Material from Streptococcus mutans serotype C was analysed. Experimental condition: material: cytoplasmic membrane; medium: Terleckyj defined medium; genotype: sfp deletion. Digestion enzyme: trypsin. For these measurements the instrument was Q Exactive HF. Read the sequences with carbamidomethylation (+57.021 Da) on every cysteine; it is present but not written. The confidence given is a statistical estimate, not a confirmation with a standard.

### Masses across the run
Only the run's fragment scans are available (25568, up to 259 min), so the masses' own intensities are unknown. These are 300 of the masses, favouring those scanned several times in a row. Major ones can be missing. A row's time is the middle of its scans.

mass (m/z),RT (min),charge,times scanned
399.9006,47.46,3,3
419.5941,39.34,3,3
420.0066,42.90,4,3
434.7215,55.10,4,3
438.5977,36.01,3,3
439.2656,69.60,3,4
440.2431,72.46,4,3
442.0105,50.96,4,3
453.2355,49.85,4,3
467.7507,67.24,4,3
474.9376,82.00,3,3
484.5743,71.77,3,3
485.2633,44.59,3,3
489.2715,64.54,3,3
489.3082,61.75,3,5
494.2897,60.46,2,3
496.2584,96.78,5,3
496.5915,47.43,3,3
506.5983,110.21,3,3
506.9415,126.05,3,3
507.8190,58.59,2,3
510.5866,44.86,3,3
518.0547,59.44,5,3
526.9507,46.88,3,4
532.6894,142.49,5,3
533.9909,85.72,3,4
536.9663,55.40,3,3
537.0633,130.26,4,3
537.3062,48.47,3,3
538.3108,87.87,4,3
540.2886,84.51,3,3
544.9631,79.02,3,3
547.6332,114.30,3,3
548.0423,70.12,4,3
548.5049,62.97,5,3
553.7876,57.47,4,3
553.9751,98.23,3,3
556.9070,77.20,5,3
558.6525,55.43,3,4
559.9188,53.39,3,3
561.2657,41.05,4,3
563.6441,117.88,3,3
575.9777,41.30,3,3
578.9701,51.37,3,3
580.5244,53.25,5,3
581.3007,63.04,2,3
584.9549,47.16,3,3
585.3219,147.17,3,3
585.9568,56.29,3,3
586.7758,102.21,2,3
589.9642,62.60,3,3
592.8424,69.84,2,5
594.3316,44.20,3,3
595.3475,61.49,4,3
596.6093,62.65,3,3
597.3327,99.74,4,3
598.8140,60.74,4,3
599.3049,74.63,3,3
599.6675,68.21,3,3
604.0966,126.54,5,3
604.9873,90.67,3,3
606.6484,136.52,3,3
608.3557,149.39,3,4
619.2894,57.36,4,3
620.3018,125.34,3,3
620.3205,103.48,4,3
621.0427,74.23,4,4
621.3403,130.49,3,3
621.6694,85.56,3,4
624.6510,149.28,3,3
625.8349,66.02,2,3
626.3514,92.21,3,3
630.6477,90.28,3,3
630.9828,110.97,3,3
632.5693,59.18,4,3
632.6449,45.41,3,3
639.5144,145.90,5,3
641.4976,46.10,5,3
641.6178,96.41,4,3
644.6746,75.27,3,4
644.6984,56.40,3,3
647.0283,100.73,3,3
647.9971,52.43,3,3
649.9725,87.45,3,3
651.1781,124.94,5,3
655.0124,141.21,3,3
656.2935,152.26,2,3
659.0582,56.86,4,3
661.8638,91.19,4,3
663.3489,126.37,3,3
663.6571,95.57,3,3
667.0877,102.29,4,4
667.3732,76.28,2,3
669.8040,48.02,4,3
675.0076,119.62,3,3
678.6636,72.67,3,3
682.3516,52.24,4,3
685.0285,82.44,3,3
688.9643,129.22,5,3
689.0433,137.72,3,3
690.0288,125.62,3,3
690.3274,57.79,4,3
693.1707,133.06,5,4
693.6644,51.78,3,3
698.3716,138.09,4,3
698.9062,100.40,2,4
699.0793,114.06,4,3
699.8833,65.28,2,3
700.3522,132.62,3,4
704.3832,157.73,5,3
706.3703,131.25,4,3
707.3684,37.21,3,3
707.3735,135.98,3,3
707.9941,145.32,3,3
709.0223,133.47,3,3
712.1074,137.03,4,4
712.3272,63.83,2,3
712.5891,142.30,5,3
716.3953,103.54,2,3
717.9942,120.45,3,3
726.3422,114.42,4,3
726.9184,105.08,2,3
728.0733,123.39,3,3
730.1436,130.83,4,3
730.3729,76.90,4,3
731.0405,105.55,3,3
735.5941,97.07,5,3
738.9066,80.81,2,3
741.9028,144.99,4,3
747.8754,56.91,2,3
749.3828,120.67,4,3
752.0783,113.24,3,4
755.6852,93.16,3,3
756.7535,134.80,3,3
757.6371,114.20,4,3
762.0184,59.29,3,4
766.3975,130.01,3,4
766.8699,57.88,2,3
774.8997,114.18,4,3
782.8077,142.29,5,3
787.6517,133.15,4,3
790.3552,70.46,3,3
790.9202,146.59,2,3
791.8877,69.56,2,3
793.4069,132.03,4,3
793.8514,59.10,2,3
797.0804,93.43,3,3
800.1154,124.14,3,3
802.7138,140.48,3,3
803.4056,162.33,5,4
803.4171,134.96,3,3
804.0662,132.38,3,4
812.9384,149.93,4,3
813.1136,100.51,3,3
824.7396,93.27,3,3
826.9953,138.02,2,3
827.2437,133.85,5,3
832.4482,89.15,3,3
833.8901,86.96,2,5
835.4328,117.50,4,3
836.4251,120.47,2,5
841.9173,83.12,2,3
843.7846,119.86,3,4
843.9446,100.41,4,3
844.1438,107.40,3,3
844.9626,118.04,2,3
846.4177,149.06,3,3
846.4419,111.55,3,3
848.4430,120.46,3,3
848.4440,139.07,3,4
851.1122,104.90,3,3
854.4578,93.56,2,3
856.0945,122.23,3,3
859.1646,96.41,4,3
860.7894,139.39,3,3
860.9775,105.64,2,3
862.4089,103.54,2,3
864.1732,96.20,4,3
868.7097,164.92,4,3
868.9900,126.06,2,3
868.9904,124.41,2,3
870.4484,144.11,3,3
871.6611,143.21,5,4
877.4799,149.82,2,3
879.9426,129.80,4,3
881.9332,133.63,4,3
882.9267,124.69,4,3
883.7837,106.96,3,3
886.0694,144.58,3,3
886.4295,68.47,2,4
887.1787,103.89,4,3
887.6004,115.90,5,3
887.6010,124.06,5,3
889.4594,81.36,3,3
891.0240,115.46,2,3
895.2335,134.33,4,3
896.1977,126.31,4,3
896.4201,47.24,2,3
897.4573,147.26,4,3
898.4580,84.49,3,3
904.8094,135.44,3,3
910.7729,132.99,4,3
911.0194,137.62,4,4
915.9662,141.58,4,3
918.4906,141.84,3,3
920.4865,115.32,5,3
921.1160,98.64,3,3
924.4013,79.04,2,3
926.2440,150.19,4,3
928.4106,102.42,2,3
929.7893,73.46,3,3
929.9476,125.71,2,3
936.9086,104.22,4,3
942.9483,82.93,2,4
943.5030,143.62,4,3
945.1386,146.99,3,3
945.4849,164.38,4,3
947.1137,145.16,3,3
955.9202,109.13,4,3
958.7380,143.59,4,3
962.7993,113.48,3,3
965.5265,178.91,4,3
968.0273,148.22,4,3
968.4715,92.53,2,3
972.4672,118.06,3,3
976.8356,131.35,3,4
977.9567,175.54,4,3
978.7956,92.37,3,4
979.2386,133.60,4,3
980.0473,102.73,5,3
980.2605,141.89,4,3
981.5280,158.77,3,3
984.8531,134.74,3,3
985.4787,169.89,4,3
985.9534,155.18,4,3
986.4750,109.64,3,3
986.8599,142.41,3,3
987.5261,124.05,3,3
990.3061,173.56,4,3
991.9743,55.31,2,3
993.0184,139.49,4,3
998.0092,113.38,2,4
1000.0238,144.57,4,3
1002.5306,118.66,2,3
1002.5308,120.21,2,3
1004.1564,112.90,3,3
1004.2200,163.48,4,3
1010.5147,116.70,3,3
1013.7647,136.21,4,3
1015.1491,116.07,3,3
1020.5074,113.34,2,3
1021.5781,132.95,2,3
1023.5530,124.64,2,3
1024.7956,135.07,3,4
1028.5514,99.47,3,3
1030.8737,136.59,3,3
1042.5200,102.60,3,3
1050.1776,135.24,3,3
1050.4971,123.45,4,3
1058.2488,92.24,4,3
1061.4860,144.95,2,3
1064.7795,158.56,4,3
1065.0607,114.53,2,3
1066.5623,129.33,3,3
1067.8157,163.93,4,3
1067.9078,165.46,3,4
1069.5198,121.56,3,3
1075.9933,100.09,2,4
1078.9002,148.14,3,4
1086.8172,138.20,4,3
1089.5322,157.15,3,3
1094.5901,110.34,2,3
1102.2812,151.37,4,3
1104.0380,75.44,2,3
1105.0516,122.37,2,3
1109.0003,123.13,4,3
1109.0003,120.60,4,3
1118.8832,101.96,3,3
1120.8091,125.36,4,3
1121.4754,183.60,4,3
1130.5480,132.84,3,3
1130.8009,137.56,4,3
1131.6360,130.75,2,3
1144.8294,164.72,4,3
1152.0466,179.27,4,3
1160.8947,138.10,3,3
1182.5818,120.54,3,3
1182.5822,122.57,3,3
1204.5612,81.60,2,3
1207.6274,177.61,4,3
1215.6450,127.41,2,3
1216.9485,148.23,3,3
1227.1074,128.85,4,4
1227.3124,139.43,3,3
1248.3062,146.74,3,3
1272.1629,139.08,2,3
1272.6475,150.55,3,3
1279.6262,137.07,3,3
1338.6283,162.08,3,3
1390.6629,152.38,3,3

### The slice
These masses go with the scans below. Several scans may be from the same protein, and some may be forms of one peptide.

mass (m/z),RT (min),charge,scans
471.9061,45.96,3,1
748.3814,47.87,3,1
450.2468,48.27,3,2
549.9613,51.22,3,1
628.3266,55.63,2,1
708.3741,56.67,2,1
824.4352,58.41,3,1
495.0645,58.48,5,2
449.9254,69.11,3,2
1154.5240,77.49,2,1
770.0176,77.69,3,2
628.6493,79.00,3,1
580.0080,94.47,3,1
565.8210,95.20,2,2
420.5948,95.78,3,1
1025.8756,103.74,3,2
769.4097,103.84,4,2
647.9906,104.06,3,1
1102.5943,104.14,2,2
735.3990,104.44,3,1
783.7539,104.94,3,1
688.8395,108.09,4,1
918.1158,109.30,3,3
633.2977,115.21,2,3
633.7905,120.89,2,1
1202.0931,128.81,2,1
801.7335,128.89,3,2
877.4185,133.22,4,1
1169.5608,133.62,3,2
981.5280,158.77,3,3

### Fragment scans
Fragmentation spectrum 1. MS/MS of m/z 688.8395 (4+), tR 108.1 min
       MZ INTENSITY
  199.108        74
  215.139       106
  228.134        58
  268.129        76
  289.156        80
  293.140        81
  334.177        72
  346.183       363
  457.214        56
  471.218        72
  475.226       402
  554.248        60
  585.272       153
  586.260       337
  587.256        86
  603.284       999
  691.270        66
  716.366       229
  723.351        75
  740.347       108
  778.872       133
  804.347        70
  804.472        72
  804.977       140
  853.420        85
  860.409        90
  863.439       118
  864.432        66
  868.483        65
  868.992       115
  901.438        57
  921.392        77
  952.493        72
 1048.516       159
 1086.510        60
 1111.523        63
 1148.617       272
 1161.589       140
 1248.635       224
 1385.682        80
Peptide: GIYPTSANFSTDLHSLGQFIQEGNR
Certainty: almost certain
Protein: Glucose-6-phosphate isomerase (pgi, Q9X670)
Peaks accounted for: 199.108 [int(PT)]; 289.156 [y2]; 293.140 [y5-H2O^2+]; 334.177 [b3]; 346.183 [y3]; 457.214 [y4-H2O]; 471.218 [int(PTSAN)]; 475.226 [y4]; 585.272 [y5-H2O]; 586.260 [y5-NH3]; 603.284 [y5]; 716.366 [y6]; 863.439 [y7]; 901.438 [y16^2+]; 1048.516 [y9]; 1161.589 [y10]; 1248.635 [y11]; 1385.682 [y12]
Further peaks fit a co-eluting peptide: TADQAGM[+15.9949]IIPVVISVYEDK [z=3] - 554.248 [y4]; 691.270 [b7]; 740.347 [y6]; 952.493 [y8]; 1148.617 [y10]

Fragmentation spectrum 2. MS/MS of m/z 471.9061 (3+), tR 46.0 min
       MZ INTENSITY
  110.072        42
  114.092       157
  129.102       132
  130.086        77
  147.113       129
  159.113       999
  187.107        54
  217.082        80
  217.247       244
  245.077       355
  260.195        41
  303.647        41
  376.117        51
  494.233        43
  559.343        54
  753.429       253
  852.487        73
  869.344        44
Peptide: SVDEMVGHAEVLK
Certainty: almost certain
Protein: Glutamate synthase large subunit (gltB, A0AAX1K0V6)
Peaks accounted for: 110.072 [imm. H]; 129.102 [y1-H2O]; 130.086 [y1-NH3]; 147.113 [y1]; 159.113 [a2]; 187.107 [b2]; 217.082 [int(DE-CO)]; 245.077 [int(DE)]; 260.195 [y2]; 376.117 [int(DEM)]; 559.343 [y5]; 753.429 [y7]; 852.487 [y8]

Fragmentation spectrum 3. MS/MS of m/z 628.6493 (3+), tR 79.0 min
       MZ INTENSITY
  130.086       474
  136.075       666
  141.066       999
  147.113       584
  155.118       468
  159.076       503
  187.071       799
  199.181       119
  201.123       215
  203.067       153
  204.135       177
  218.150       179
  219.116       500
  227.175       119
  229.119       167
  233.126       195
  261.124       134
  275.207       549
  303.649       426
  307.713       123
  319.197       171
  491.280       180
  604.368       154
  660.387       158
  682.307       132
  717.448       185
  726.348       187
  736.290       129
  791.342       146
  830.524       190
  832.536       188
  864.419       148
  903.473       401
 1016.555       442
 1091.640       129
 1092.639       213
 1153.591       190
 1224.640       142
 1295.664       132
Peptide: ADSDSLAAHLDQLDLTAK
Certainty: highly likely
Protein: D-alanine--D-alanyl carrier protein ligase (dltA, Q53526)
Peaks accounted for: 130.086 [y1-NH3]; 147.113 [y1]; 159.076 [a2]; 187.071 [b2]; 201.123 [y2-NH3]; 218.150 [y2]; 319.197 [y3]; 660.387 [y6]; 903.473 [y8]; 1016.555 [y9]; 1224.640 [y11]

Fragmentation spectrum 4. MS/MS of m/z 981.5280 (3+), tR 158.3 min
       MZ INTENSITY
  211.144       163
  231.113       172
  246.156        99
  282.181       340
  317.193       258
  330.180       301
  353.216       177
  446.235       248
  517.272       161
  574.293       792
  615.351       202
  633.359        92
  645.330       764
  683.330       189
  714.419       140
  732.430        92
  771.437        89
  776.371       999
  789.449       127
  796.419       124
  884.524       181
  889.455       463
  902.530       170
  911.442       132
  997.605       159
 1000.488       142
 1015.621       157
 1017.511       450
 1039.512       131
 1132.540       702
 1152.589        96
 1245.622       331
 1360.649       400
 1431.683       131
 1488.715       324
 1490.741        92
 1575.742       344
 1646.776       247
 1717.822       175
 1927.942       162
Peptide: FTVLTAVGLLPIAASGADLDQLMAGAEAAR
Certainty: almost certain
Protein: Glucose-6-phosphate isomerase (pgi, Q9X670)
Peaks accounted for: 211.144 [int(LP)]; 231.113 [b2-H2O]; 246.156 [y2]; 282.181 [int(PIA)]; 317.193 [y3]; 330.180 [b3-H2O]; 353.216 [int(PIAA)]; 446.235 [y4]; 517.272 [y5]; 574.293 [y6]; 615.351 [b6-H2O]; 633.359 [b6]; 645.330 [y7]; 714.419 [b7-H2O]; 732.430 [b7]; 771.437 [b8-H2O]; 776.371 [y8]; 789.449 [b8]; 884.524 [b9-H2O]; 889.455 [y9]; 902.530 [b9]; 997.605 [b10-H2O]; 1000.488 [y10-NH3]; 1015.621 [b10]; 1017.511 [y10]; 1132.540 [y11]; 1245.622 [y12]; 1360.649 [y13]; 1431.683 [y14]; 1488.715 [y15]; 1575.742 [y16]; 1646.776 [y17]; 1717.822 [y18]; 1927.942 [y20]

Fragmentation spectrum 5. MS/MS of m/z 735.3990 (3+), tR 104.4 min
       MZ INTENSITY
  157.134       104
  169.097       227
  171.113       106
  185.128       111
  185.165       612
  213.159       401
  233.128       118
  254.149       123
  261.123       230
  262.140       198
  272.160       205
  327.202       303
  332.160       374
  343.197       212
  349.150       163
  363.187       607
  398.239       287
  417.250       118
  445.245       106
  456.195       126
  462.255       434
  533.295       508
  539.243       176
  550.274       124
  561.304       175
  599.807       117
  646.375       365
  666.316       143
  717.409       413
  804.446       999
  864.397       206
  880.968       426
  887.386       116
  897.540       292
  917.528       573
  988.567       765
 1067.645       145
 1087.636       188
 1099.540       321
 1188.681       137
Peptide: IVNAYGPTEATVALSALAVTDK
Certainty: almost certain
Protein: D-alanine--D-alanyl carrier protein ligase (dltA, Q53526)
Peaks accounted for: 157.134 [int(AL-CO)]; 171.113 [int(VA)]; 185.128 [int(AL)]; 185.165 [a2]; 213.159 [b2]; 254.149 [int(ATV-H2O)]; 262.140 [y2]; 272.160 [int(ATV)]; 327.202 [b3]; 343.197 [int(ATVA)]; 349.150 [int(NAY)]; 363.187 [y3]; 398.239 [b4]; 462.255 [y4]; 533.295 [y5]; 561.304 [b5]; 646.375 [y6]; 717.409 [y7]; 804.446 [y8]; 917.528 [y9]; 988.567 [y10]; 1087.636 [y11]; 1099.540 [b11-H2O]; 1188.681 [y12]
Further peaks fit a co-eluting peptide: APYIPGWDTHGLPIEQVLAK [z=3] - 169.097 [b2]; 332.160 [b3]; 445.245 [b4]; 897.540 [y8]; 1067.645 [y10]

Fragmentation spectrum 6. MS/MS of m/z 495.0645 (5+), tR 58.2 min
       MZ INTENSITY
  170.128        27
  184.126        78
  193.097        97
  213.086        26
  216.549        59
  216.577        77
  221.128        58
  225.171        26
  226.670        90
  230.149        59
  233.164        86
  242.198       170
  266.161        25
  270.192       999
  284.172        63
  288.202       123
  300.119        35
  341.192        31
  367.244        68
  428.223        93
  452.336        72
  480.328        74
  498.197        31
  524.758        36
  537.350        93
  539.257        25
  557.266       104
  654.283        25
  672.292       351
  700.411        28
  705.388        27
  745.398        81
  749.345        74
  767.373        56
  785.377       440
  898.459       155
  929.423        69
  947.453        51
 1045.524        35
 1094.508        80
Peptide: RLPIGYTKPDSPTFIIDESGHK
Certainty: almost certain
Protein: D-alanine--D-alanyl carrier protein ligase (dltA, Q53526)
Peaks accounted for: 184.126 [b3^2+]; 213.086 [int(PD)]; 230.149 [int(TK)]; 242.198 [a2]; 266.161 [y2-H2O]; 270.192 [b2]; 284.172 [y2]; 300.119 [int(PDS)]; 341.192 [y3]; 367.244 [b3]; 428.223 [y4]; 452.336 [a4]; 480.328 [b4]; 537.350 [b5]; 539.257 [y5-H2O]; 557.266 [y5]; 654.283 [y6-H2O]; 672.292 [y6]; 700.411 [b6]; 767.373 [y7-H2O]; 785.377 [y7]; 898.459 [y8]; 1045.524 [y9]

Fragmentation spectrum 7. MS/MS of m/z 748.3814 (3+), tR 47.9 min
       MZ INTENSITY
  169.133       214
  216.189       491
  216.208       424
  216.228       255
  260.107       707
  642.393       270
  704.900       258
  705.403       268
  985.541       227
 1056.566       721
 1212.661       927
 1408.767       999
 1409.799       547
Peptide: VCSLNTCPVGVATQNPELRK
Certainty: highly likely
Protein: Glutamate synthase large subunit (gltB, A0AAX1K0V6)
Peaks accounted for: 260.107 [b2]; 642.393 [y5]; 704.900 [y13^2+]; 705.403 [y13^2+ isotope]; 985.541 [y8]; 1056.566 [y9]; 1212.661 [y11]; 1408.767 [y13]

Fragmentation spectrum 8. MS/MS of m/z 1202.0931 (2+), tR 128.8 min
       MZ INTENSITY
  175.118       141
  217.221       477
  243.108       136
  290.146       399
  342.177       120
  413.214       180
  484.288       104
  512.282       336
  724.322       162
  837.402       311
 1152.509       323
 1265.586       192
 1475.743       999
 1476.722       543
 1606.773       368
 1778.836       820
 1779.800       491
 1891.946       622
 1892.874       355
Peptide: AVQNVLGDMPIIAEDLGYVDDR
Certainty: almost certain
Protein: 4-alpha-glucanotransferase (malQ, Q8DT30)
Peaks accounted for: 175.118 [y1]; 243.108 [int(QN)]; 290.146 [y2]; 342.177 [int(VQN)]; 413.214 [b4]; 484.288 [a5]; 512.282 [b5]; 724.322 [y6]; 837.402 [y7]; 1152.509 [y10]; 1265.586 [y11]; 1475.743 [y13]; 1606.773 [y14]; 1778.836 [y16]; 1891.946 [y17]

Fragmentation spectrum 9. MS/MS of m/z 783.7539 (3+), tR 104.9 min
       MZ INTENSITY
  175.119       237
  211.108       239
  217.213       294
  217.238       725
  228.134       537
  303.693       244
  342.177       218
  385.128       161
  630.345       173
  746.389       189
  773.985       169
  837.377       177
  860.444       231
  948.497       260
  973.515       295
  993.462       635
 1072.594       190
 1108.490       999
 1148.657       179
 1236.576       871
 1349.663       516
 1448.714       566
Peptide: VQNLLAYVVLKDGVEEQFER
Certainty: highly likely
Protein: D-alanine--D-alanyl carrier protein ligase (dltA, Q53526)
Peaks accounted for: 175.119 [y1]; 211.108 [b2-NH3]; 228.134 [b2]; 342.177 [b3]; 837.377 [y6]; 993.462 [y8]; 1108.490 [y9]; 1236.576 [y10]; 1349.663 [y11]; 1448.714 [y12]

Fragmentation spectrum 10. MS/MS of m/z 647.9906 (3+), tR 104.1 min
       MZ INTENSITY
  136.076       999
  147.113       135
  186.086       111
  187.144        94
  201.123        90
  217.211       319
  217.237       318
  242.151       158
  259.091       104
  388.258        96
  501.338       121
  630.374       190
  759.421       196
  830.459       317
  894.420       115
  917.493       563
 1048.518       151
Peptide: FGVNAEYLMSAEELQIK
Certainty: almost certain
Protein: Glutamate synthase large subunit (gltB, A0AAX1K0V6)
Peaks accounted for: 136.076 [imm. Y]; 147.113 [y1]; 186.086 [int(NA)]; 242.151 [int(LQ)]; 259.091 [int(EE)]; 388.258 [y3]; 501.338 [y4]; 630.374 [y5]; 759.421 [y6]; 830.459 [y7]; 894.420 [b8]; 917.493 [y8]; 1048.518 [y9]

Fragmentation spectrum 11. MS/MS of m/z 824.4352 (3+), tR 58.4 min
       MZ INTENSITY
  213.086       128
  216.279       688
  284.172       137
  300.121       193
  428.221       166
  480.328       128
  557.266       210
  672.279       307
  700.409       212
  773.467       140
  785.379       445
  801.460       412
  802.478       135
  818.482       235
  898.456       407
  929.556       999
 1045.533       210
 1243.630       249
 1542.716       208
The same neutral mass as scan 6, in a different charge state and at about the same time. Shared peaks include scan 6's b4, b6, y2, y4, y5, y7, y8 and y9.
Peptide: RLPIGYTKPDSPTFIIDESGHK
Certainty: almost certain
Protein: D-alanine--D-alanyl carrier protein ligase (dltA, Q53526)
Peaks accounted for: 213.086 [int(PD)]; 284.172 [y2]; 428.221 [y4]; 480.328 [b4]; 557.266 [y5]; 700.409 [b6]; 773.467 [a7]; 785.379 [y7]; 801.460 [b7]; 898.456 [y8]; 929.556 [b8]; 1045.533 [y9]; 1243.630 [y11]; 1542.716 [y14]

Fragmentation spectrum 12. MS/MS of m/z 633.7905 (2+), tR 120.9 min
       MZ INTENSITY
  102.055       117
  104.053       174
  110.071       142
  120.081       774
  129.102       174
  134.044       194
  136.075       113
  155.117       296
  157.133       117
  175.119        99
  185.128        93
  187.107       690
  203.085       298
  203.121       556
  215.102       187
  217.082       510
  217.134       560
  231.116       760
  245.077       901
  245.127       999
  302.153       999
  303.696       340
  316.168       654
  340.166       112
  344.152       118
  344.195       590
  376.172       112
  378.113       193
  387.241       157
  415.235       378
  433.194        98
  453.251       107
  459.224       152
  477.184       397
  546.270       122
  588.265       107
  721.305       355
Peptide: VMALMPFVN[+0.9840]ED
Certainty: almost certain
Protein: Small ribosomal subunit protein bS18 (rpsR, P66474)
Peaks accounted for: 102.055 [imm. E]; 104.053 [imm. M]; 120.081 [imm. F]; 134.044 [y1]; 157.133 [int(AL-CO)]; 185.128 [int(AL)]; 187.107 [int(VN[+0.9840]-CO)]; 203.085 [int(MA)]; 203.121 [a2]; 215.102 [int(VN[+0.9840])]; 217.134 [int(PF-CO)]; 231.116 [b2]; 245.077 [y2-H2O]; 245.127 [int(PF)]; 302.153 [b3]; 316.168 [int(MAL)]; 344.195 [int(PFV)]; 378.113 [y3]; 387.241 [a4]; 415.235 [b4]; 459.224 [int(PFVN[+0.9840])]; 477.184 [y4]; 546.270 [b5]; 588.265 [int(PFVN[+0.9840]E)]; 721.305 [y6]

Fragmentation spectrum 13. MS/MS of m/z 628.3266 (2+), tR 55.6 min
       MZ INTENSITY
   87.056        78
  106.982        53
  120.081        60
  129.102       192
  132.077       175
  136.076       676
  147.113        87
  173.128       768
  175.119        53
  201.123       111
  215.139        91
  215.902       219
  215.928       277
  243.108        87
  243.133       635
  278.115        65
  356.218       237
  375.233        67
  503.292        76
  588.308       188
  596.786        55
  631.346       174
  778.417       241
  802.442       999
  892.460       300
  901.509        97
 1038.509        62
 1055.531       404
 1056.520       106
Peptide: SIYNFQQSIR
Certainty: almost certain
Protein: Glutamate synthase large subunit (gltB, A0AAX1K0V6)
Peaks accounted for: 87.056 [imm. N]; 120.081 [imm. F]; 136.076 [imm. Y]; 173.128 [a2]; 175.119 [y1]; 201.123 [b2]; 278.115 [int(YN)]; 375.233 [y3]; 503.292 [y4]; 631.346 [y5]; 778.417 [y6]; 892.460 [y7]; 1038.509 [y8-NH3]; 1055.531 [y8]

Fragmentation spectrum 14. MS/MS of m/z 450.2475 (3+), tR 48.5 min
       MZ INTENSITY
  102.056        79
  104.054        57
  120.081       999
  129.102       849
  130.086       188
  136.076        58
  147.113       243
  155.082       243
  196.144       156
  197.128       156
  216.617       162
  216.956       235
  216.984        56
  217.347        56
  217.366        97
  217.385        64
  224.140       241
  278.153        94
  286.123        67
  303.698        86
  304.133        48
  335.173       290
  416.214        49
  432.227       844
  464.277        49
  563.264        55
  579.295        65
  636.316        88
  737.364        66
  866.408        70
Peptide: QLLKETGFPGMK
Certainty: almost certain
Protein: 4-alpha-glucanotransferase (malQ, Q8DT30)
Peaks accounted for: 102.056 [imm. E]; 104.054 [imm. M]; 120.081 [imm. F]; 129.102 [y1-H2O]; 130.086 [y1-NH3]; 147.113 [y1]; 155.082 [int(PG)]; 216.617 [y4^2+]; 224.140 [b2-H2O]; 278.153 [y2]; 286.123 [int(PGM)]; 335.173 [y3]; 416.214 [int(KETG)]; 432.227 [y4]; 579.295 [y5]; 636.316 [y6]; 737.364 [y7]; 866.408 [y8]

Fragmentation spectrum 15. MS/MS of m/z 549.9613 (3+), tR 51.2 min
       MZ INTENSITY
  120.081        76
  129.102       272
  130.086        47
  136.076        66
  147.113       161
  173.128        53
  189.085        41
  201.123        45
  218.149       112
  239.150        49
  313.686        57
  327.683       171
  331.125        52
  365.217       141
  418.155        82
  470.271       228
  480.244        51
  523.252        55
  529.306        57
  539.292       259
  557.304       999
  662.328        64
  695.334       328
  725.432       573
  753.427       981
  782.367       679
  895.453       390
Peptide: VRVDSPVLSSQDFAK
Certainty: almost certain
Protein: Glutamate synthase large subunit (gltB, A0AAX1K0V6)
Peaks accounted for: 120.081 [imm. F]; 129.102 [y1-H2O]; 130.086 [y1-NH3]; 147.113 [y1]; 201.123 [y2-NH3]; 218.149 [y2]; 239.150 [b2-NH3]; 327.683 [b6^2+]; 331.125 [int(SQD)]; 365.217 [y3]; 418.155 [int(SSQD)]; 470.271 [b4]; 480.244 [y4]; 529.306 [a5]; 539.292 [b5-H2O]; 557.304 [b5]; 695.334 [y6]; 725.432 [a7]; 753.427 [b7]; 782.367 [y7]; 895.453 [y8]

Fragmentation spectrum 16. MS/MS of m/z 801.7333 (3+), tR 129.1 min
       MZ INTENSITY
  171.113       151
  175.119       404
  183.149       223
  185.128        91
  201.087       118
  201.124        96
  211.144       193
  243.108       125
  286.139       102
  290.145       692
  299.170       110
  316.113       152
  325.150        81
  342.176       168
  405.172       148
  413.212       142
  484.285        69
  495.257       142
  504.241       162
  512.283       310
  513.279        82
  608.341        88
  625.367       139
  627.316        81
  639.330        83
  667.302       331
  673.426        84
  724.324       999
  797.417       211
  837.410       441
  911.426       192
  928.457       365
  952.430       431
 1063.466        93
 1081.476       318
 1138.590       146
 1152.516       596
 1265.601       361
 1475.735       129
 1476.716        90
The same neutral mass as scan 8, at another charge and at about the same time. Recurring here: that scan's b5, y1, y2, y6, y7, y10, y11 and y13.
Peptide: AVQNVLGDMPIIAEDLGYVDDR
Certainty: almost certain
Protein: 4-alpha-glucanotransferase (malQ, Q8DT30)
Peaks accounted for: 171.113 [b2]; 175.119 [y1]; 183.149 [int(PI-CO)]; 185.128 [int(IA)]; 201.087 [int(AE)]; 211.144 [int(PI)]; 243.108 [int(QN)]; 286.139 [int(LGD)]; 290.145 [y2]; 299.170 [b3]; 316.113 [int(AED)]; 325.150 [y5-H2O^2+]; 342.176 [int(VQN)]; 405.172 [y3]; 413.212 [b4]; 484.285 [a5]; 495.257 [b5-NH3]; 504.241 [y4]; 512.283 [b5]; 608.341 [b6-NH3]; 625.367 [b6]; 639.330 [int(PIIAED)]; 667.302 [y5]; 724.324 [y6]; 797.417 [b8]; 837.410 [y7]; 911.426 [b9-NH3]; 928.457 [b9]; 952.430 [y8]; 1063.466 [y9-H2O]; 1081.476 [y9]; 1138.590 [b11]; 1152.516 [y10]; 1265.601 [y11]; 1475.735 [y13]

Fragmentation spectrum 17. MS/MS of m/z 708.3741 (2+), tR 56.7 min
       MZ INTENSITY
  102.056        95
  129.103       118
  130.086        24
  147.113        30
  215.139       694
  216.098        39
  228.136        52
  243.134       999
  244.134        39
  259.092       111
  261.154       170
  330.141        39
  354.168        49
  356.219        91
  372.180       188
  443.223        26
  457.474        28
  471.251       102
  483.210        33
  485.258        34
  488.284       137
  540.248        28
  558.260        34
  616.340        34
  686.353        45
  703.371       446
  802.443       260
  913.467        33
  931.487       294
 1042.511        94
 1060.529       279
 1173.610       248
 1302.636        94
Peptide: IELEEVSQNLNK
Certainty: almost certain
Protein: D-alanine--D-alanyl carrier protein ligase (dltA, Q53526)
Peaks accounted for: 102.056 [imm. E]; 129.103 [y1-H2O]; 130.086 [y1-NH3]; 147.113 [y1]; 215.139 [a2]; 216.098 [int(SQ)]; 228.136 [int(NL)]; 243.134 [b2]; 244.134 [y2-NH3]; 259.092 [int(EE)]; 261.154 [y2]; 330.141 [int(SQN)]; 356.219 [b3]; 443.223 [int(SQNL)]; 471.251 [y4-NH3]; 485.258 [b4]; 488.284 [y4]; 616.340 [y5]; 686.353 [y6-NH3]; 703.371 [y6]; 802.443 [y7]; 913.467 [y8-H2O]; 931.487 [y8]; 1042.511 [b9]; 1060.529 [y9]; 1173.610 [y10]; 1302.636 [y11]

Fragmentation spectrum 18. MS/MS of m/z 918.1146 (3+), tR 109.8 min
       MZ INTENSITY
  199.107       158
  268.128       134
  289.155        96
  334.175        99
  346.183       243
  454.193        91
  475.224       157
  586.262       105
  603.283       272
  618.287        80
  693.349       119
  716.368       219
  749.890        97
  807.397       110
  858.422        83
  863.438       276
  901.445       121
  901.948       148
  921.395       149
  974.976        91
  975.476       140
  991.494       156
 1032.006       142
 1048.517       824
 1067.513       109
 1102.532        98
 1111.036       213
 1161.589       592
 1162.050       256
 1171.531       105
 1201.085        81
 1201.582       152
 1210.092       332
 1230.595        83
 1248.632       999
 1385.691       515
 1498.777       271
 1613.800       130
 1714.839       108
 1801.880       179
The same neutral mass as scan 1, at another charge, but 2 min later. Recurring here: that scan's y5, y6, y7, y9, y10, y11, y12 and y16^2+.
Peptide: GIYPTSANFSTDLHSLGQFIQEGNR
Certainty: almost certain
Protein: Glucose-6-phosphate isomerase (pgi, Q9X670)
Peaks accounted for: 199.107 [int(PT)]; 334.175 [b3]; 346.183 [y3]; 475.224 [y4]; 586.262 [y5-NH3]; 603.283 [y5]; 618.287 [int(PTSANF)]; 693.349 [y12^2+]; 716.368 [y6]; 749.890 [y13^2+]; 807.397 [y14^2+]; 863.438 [y7]; 901.445 [y16^2+]; 901.948 [y16^2+ isotope]; 974.976 [y17^2+]; 975.476 [y17^2+ isotope]; 991.494 [y8]; 1032.006 [y18^2+]; 1048.517 [y9]; 1067.513 [y19^2+]; 1102.532 [y20-NH3^2+]; 1111.036 [y20^2+]; 1161.589 [y10]; 1201.085 [y22-H2O^2+]; 1201.582 [y22-NH3^2+]; 1210.092 [y22^2+]; 1248.632 [y11]; 1385.691 [y12]; 1498.777 [y13]; 1613.800 [y14]; 1714.839 [y15]; 1801.880 [y16]

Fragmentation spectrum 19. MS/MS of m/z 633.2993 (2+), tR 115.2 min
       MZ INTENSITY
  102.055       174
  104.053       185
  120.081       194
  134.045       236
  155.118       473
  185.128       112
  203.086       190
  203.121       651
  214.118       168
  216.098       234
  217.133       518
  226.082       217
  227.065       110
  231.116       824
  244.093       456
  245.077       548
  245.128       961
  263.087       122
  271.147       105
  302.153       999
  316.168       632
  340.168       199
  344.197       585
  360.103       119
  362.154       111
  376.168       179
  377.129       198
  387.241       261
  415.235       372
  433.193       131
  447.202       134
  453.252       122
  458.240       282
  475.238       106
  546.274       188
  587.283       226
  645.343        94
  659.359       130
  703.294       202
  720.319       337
Relative to scan 12, this peptide measures about 0.98 Da lighter. The peaks in common include that scan's b2, b3, b4, b5 and y1. Shifted by that mass: scan 12's y3 to 377.129, y6 to 720.319.
Peptide: VMALMPFVNED
Certainty: almost certain
Protein: Small ribosomal subunit protein bS18 (rpsR, P66474)
Peaks accounted for: 102.055 [imm. E]; 104.053 [imm. M]; 120.081 [imm. F]; 134.045 [y1]; 185.128 [int(AL)]; 203.086 [int(MA)]; 203.121 [a2]; 214.118 [int(VN)]; 216.098 [int(NE-CO)]; 217.133 [int(PF-CO)]; 226.082 [int(NE-H2O)]; 231.116 [b2]; 244.093 [int(NE)]; 245.077 [y2-H2O]; 245.128 [int(PF)]; 263.087 [y2]; 302.153 [b3]; 316.168 [int(MAL)]; 344.197 [int(PFV)]; 360.103 [y3-NH3]; 376.168 [int(MPF)]; 377.129 [y3]; 387.241 [a4]; 415.235 [b4]; 458.240 [int(PFVN)]; 475.238 [int(MPFV)]; 546.274 [b5]; 587.283 [int(PFVNE)]; 703.294 [y6-NH3]; 720.319 [y6]

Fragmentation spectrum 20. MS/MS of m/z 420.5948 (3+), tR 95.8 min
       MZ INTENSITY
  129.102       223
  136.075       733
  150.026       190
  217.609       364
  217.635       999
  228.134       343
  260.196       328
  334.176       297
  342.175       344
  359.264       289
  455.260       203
Peptide: VQNLLAYVVLK
Certainty: almost certain
Protein: D-alanine--D-alanyl carrier protein ligase (dltA, Q53526)
Peaks accounted for: 129.102 [y1-H2O]; 136.075 [imm. Y]; 228.134 [b2]; 260.196 [y2]; 334.176 [int(AYV)]; 342.175 [b3]; 359.264 [y3]; 455.260 [b4]

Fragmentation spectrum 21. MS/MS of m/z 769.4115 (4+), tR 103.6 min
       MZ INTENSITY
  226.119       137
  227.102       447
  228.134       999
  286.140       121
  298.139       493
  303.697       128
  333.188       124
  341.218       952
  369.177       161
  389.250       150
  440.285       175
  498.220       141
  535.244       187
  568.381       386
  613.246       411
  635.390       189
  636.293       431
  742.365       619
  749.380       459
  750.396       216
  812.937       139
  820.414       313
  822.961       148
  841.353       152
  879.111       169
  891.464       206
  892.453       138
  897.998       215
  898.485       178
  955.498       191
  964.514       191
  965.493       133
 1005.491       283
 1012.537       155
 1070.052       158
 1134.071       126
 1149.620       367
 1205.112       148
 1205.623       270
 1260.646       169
Peptide: NILVPEAAEDLDGLAYLQGKDVDFVNKK
Certainty: highly likely
Protein: Glucose-6-phosphate isomerase (pgi, Q9X670)
Peaks accounted for: 228.134 [b2]; 286.140 [int(LDG)]; 298.139 [int(PEA)]; 341.218 [b3]; 369.177 [int(PEAA)]; 389.250 [y3]; 440.285 [b4]; 498.220 [int(PEAAE)]; 613.246 [int(PEAAED)]; 635.390 [y5]; 812.937 [y14^2+]; 879.111 [y24^3+]; 897.998 [y16^2+]; 955.498 [y17^2+]; 964.514 [y8]; 1134.071 [y20^2+]; 1149.620 [y10]; 1205.112 [y22^2+]; 1205.623 [y22^2+ isotope]; 1260.646 [y11-NH3]

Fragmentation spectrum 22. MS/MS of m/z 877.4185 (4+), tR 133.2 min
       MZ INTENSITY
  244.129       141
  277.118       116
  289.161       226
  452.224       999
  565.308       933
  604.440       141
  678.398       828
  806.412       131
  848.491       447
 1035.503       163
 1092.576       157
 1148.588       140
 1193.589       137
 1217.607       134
Peptide: TAAAFFEFEGLPAYHTGDLGSMTDEGLLLYGGR
Certainty: about even
Protein: D-alanine--D-alanyl carrier protein ligase (dltA, Q53526), if the peptide is right
Peaks accounted for: 244.129 [b3]; 277.118 [int(FE)]; 289.161 [y3]; 452.224 [y4]; 565.308 [y5]; 678.398 [y6]; 848.491 [y8]; 1092.576 [y10]

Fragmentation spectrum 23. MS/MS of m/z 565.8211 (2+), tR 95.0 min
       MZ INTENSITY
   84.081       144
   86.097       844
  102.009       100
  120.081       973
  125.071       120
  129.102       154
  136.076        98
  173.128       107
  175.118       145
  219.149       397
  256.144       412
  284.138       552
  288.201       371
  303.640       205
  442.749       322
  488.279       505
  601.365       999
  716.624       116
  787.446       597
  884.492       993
Peptide: VFPWIAEIR
Certainty: almost certain
Protein: Glutamate synthase large subunit (gltB, A0AAX1K0V6)
Peaks accounted for: 86.097 [imm. L/I]; 120.081 [imm. F]; 175.118 [y1]; 219.149 [a2]; 256.144 [int(PW-CO)]; 284.138 [int(PW)]; 288.201 [y2]; 442.749 [y7^2+]; 488.279 [y4]; 601.365 [y5]; 787.446 [y6]; 884.492 [y7]

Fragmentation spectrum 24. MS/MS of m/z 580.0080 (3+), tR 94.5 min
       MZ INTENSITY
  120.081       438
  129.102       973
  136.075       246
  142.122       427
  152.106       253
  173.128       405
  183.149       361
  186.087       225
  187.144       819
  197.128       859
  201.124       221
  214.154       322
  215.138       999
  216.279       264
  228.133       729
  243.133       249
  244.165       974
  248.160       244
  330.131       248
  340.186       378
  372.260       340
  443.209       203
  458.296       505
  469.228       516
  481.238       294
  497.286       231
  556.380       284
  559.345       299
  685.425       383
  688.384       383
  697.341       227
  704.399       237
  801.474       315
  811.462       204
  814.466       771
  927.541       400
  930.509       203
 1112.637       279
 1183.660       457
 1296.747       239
Peptide: LTVQIANALEEALKPK
Certainty: almost certain
Protein: GTP cyclohydrolase 1 (folE, Q8DUG2)
Peaks accounted for: 129.102 [y1-H2O]; 173.128 [int(TV-CO)]; 186.087 [int(AN)]; 187.144 [a2]; 197.128 [b2-H2O]; 201.124 [int(TV)]; 215.138 [b2]; 228.133 [int(VQ)]; 244.165 [y2]; 330.131 [int(EEA)]; 372.260 [y3]; 556.380 [y5]; 685.425 [y6]; 704.399 [y13-NH3^2+]; 811.462 [b8]; 814.466 [y7]; 927.541 [y8]; 1112.637 [y10]; 1183.660 [y11]; 1296.747 [y12]
Further peaks fit a co-eluting peptide: ELPLEEVEIETPITK [z=3] - 243.133 [b2]; 248.160 [y2]; 340.186 [b3]; 458.296 [y4]; 559.345 [y5]; 688.384 [y6]; 801.474 [y7]; 930.509 [y8]

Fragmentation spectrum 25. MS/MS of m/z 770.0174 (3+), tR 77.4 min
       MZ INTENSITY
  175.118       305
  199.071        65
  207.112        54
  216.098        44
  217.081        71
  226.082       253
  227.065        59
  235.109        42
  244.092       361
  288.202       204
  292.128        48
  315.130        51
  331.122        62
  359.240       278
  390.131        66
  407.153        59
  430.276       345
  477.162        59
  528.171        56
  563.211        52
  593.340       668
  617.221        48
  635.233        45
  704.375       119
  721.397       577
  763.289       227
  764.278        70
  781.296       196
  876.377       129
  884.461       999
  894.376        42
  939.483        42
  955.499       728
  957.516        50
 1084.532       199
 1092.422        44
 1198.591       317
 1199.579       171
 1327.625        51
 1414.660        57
Peptide: QDYSSAELSENEAYQYAAIR
Certainty: almost certain
Protein: Glucose-6-phosphate isomerase (pgi, Q9X670)
Peaks accounted for: 175.118 [y1]; 199.071 [int(SE-H2O)]; 207.112 [int(AY-CO)]; 216.098 [a2]; 217.081 [int(SE)]; 226.082 [b2-H2O]; 227.065 [b2-NH3]; 235.109 [int(AY)]; 244.092 [b2]; 288.202 [y2]; 292.128 [int(YQ)]; 315.130 [int(NEA)]; 331.122 [int(SEN)]; 359.240 [y3]; 390.131 [b3-NH3]; 407.153 [b3]; 430.276 [y4]; 477.162 [b4-NH3]; 563.211 [b5-H2O]; 593.340 [y5]; 635.233 [b6-NH3]; 704.375 [y6-NH3]; 721.397 [y6]; 763.289 [b7-H2O]; 764.278 [b7-NH3]; 781.296 [b7]; 876.377 [b8-H2O]; 884.461 [y7]; 894.376 [b8]; 955.499 [y8]; 1084.532 [y9]; 1198.591 [y10]; 1327.625 [y11]; 1414.660 [y12]

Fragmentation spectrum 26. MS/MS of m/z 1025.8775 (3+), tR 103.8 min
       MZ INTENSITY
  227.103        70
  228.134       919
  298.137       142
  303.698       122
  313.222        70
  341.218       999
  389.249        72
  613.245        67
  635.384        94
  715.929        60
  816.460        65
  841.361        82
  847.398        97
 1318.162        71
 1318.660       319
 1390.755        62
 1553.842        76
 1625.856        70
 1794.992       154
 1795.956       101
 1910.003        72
Peptide: NILVPEAAEDLDGLAYLQGKDVDFVNKK with an M+1 precursor
Certainty: highly likely
Protein: Glucose-6-phosphate isomerase (pgi, Q9X670)
Peaks accounted for: 227.103 [int(PE)]; 228.134 [b2]; 298.137 [int(PEA)]; 313.222 [a3]; 341.218 [b3]; 389.249 [y3]; 613.245 [int(PEAAED)]; 635.384 [y5]; 1318.162 [y24^2+]; 1318.660 [y24^2+ isotope]; 1390.755 [y12]; 1553.842 [y13]; 1794.992 [y16]; 1910.003 [y17]

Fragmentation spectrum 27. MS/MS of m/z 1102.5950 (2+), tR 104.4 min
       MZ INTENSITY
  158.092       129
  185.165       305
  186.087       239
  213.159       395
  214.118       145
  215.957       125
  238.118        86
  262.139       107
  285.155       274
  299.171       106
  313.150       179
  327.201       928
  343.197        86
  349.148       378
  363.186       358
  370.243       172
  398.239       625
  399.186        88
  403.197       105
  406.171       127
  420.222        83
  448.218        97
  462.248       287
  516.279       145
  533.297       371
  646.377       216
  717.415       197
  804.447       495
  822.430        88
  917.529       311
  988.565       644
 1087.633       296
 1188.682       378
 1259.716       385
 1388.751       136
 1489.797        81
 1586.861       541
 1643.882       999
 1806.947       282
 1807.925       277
The same neutral mass as scan 5, at another charge and at about the same time. Shared peaks include scan 5's y5, y6, y7, y8, y9, y10, y11 and y12.
Peptide: IVNAYGPTEATVALSALAVTDK
Certainty: almost certain
Protein: D-alanine--D-alanyl carrier protein ligase (dltA, Q53526)
Peaks accounted for: 158.092 [int(NA-CO)]; 185.165 [a2]; 186.087 [int(NA)]; 213.159 [b2]; 214.118 [int(VN)]; 262.139 [y2]; 285.155 [int(VNA)]; 327.201 [b3]; 343.197 [int(ATVA)]; 349.148 [int(NAY)]; 363.186 [y3]; 370.243 [a4]; 398.239 [b4]; 399.186 [int(PTEA)]; 406.171 [int(NAYG)]; 448.218 [int(VNAY)]; 533.297 [y5]; 646.377 [y6]; 717.415 [y7]; 804.447 [y8]; 917.529 [y9]; 988.565 [y10]; 1087.633 [y11]; 1188.682 [y12]; 1259.716 [y13]; 1388.751 [y14]; 1489.797 [y15]; 1586.861 [y16]; 1643.882 [y17]; 1806.947 [y18]

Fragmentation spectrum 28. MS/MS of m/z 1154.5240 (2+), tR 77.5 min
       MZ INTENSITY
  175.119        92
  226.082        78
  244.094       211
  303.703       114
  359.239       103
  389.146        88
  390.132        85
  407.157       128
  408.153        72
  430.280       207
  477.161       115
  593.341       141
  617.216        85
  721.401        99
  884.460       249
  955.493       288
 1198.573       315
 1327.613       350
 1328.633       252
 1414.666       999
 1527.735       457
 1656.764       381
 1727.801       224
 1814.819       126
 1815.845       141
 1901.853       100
The same neutral mass as scan 25, at another charge and at about the same time. Shared peaks include scan 25's y4, y5, y6, y7, y8, y10, y11 and y12.
Peptide: QDYSSAELSENEAYQYAAIR
Certainty: almost certain
Protein: Glucose-6-phosphate isomerase (pgi, Q9X670)
Peaks accounted for: 175.119 [y1]; 226.082 [b2-H2O]; 244.094 [b2]; 359.239 [y3]; 389.146 [b3-H2O]; 390.132 [b3-NH3]; 407.157 [b3]; 430.280 [y4]; 477.161 [b4-NH3]; 593.341 [y5]; 721.401 [y6]; 884.460 [y7]; 955.493 [y8]; 1198.573 [y10]; 1327.613 [y11]; 1414.666 [y12]; 1527.735 [y13]; 1656.764 [y14]; 1727.801 [y15]; 1814.819 [y16]; 1901.853 [y17]

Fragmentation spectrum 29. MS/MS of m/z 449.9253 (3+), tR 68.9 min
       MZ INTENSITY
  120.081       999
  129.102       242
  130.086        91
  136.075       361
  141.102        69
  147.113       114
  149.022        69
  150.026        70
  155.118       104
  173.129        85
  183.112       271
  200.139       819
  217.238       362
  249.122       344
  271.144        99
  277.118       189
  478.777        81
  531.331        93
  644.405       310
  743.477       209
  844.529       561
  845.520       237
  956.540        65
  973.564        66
Peptide: NLFETVIRVEK
Certainty: almost certain
Protein: Glucose-6-phosphate isomerase (pgi, Q9X670)
Peaks accounted for: 120.081 [imm. F]; 129.102 [y1-H2O]; 130.086 [y1-NH3]; 147.113 [y1]; 200.139 [a2]; 249.122 [int(FE-CO)]; 277.118 [int(FE)]; 478.777 [y8-NH3^2+]; 531.331 [y4]; 644.405 [y5]; 743.477 [y6]; 844.529 [y7]; 956.540 [y8-NH3]; 973.564 [b8]

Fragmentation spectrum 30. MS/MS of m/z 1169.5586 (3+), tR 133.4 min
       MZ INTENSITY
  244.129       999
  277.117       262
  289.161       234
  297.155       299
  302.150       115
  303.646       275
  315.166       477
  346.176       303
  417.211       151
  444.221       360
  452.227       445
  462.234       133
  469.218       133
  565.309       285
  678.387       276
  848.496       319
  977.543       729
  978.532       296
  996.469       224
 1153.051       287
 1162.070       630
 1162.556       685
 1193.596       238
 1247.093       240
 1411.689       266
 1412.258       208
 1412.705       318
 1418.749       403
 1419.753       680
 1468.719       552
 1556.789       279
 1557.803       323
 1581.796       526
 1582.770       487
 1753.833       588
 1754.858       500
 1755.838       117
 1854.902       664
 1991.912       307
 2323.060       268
Peptide: TAAAFFEFEGLPAYHTGDLGSMTDEGLLLYGGR
Certainty: almost certain
Protein: D-alanine--D-alanyl carrier protein ligase (dltA, Q53526)
Peaks accounted for: 244.129 [b3]; 277.117 [int(FE)]; 289.161 [y3]; 297.155 [b4-H2O]; 315.166 [b4]; 444.221 [b5-H2O]; 452.227 [y4]; 462.234 [b5]; 469.218 [int(PAYH)]; 565.309 [y5]; 678.387 [y6]; 848.496 [y8]; 977.543 [y9]; 996.469 [y19^2+]; 1153.051 [y22-H2O^2+]; 1162.070 [y22^2+]; 1193.596 [y11]; 1247.093 [y24^2+]; 1411.689 [y13]; 1468.719 [y14]; 1581.796 [y15]; 1753.833 [b16]; 1854.902 [y18]; 1991.912 [y19]; 2323.060 [y22]

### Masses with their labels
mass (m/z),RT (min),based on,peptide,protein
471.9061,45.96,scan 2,SVDEMVGHAEVLK,gltB
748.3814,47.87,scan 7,VCSLNTCPVGVATQNPELRK,gltB
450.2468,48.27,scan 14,QLLKETGFPGMK,malQ
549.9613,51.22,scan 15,VRVDSPVLSSQDFAK,gltB
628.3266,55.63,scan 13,SIYNFQQSIR,gltB
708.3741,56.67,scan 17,IELEEVSQNLNK,dltA
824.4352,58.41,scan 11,RLPIGYTKPDSPTFIIDESGHK,dltA
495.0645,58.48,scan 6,RLPIGYTKPDSPTFIIDESGHK,dltA
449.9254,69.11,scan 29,NLFETVIRVEK,pgi
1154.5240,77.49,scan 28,QDYSSAELSENEAYQYAAIR,pgi
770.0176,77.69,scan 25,QDYSSAELSENEAYQYAAIR,pgi
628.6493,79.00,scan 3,ADSDSLAAHLDQLDLTAK,dltA
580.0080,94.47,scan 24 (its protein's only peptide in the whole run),LTVQIANALEEALKPK,folE (rests on one peptide)
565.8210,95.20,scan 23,VFPWIAEIR,gltB
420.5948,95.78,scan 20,VQNLLAYVVLK,dltA
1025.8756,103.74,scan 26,NILVPEAAEDLDGLAYLQGKDVDFVNKK with an M+1 precursor,pgi
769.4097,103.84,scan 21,NILVPEAAEDLDGLAYLQGKDVDFVNKK,pgi
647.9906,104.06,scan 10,FGVNAEYLMSAEELQIK,gltB
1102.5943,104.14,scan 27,IVNAYGPTEATVALSALAVTDK,dltA
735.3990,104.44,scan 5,IVNAYGPTEATVALSALAVTDK,dltA
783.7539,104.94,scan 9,VQNLLAYVVLKDGVEEQFER,dltA
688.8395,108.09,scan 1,GIYPTSANFSTDLHSLGQFIQEGNR,pgi
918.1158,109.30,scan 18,GIYPTSANFSTDLHSLGQFIQEGNR,pgi
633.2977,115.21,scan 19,VMALMPFVNED,rpsR
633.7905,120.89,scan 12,VMALMPFVN[+0.9840]ED,rpsR
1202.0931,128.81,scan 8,AVQNVLGDMPIIAEDLGYVDDR,malQ
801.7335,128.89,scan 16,AVQNVLGDMPIIAEDLGYVDDR,malQ
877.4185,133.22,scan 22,TAAAFFEFEGLPAYHTGDLGSMTDEGLLLYGGR (uncertain),"dltA, if the peptide is right"
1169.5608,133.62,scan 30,TAAAFFEFEGLPAYHTGDLGSMTDEGLLLYGGR,dltA
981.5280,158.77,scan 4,FTVLTAVGLLPIAASGADLDQLMAGAEAAR,pgi

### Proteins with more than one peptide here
- Scans 1, 4, 18, 21, 25, 26, 28 and 29: 5 peptides of Glucose-6-phosphate isomerase (pgi, Q9X670). These scans cover residues 209-258, 299-334 and 338-365 of its 449 residues.
- Scans 2, 7, 10, 13, 15 and 23: 6 peptides of Glutamate synthase large subunit (gltB, A0AAX1K0V6). These scans cover residues 543-557, 790-799, 914-930, 948-956, 1106-1125 and 1156-1168 of its 1505 residues.
- Scans 3, 5, 6, 9, 11, 17, 20, 27 and 30: 7 peptides of D-alanine--D-alanyl carrier protein ligase (dltA, Q53526). These scans cover residues 40-57, 296-317, 324-345, 372-404, 416-427 and 446-465 of its 516 residues. Scan 22 may belong here too.
- Scans 8, 14 and 16: 2 peptides of 4-alpha-glucanotransferase (malQ, Q8DT30). These scans cover residues 330-351 and 354-365 of its 509 residues.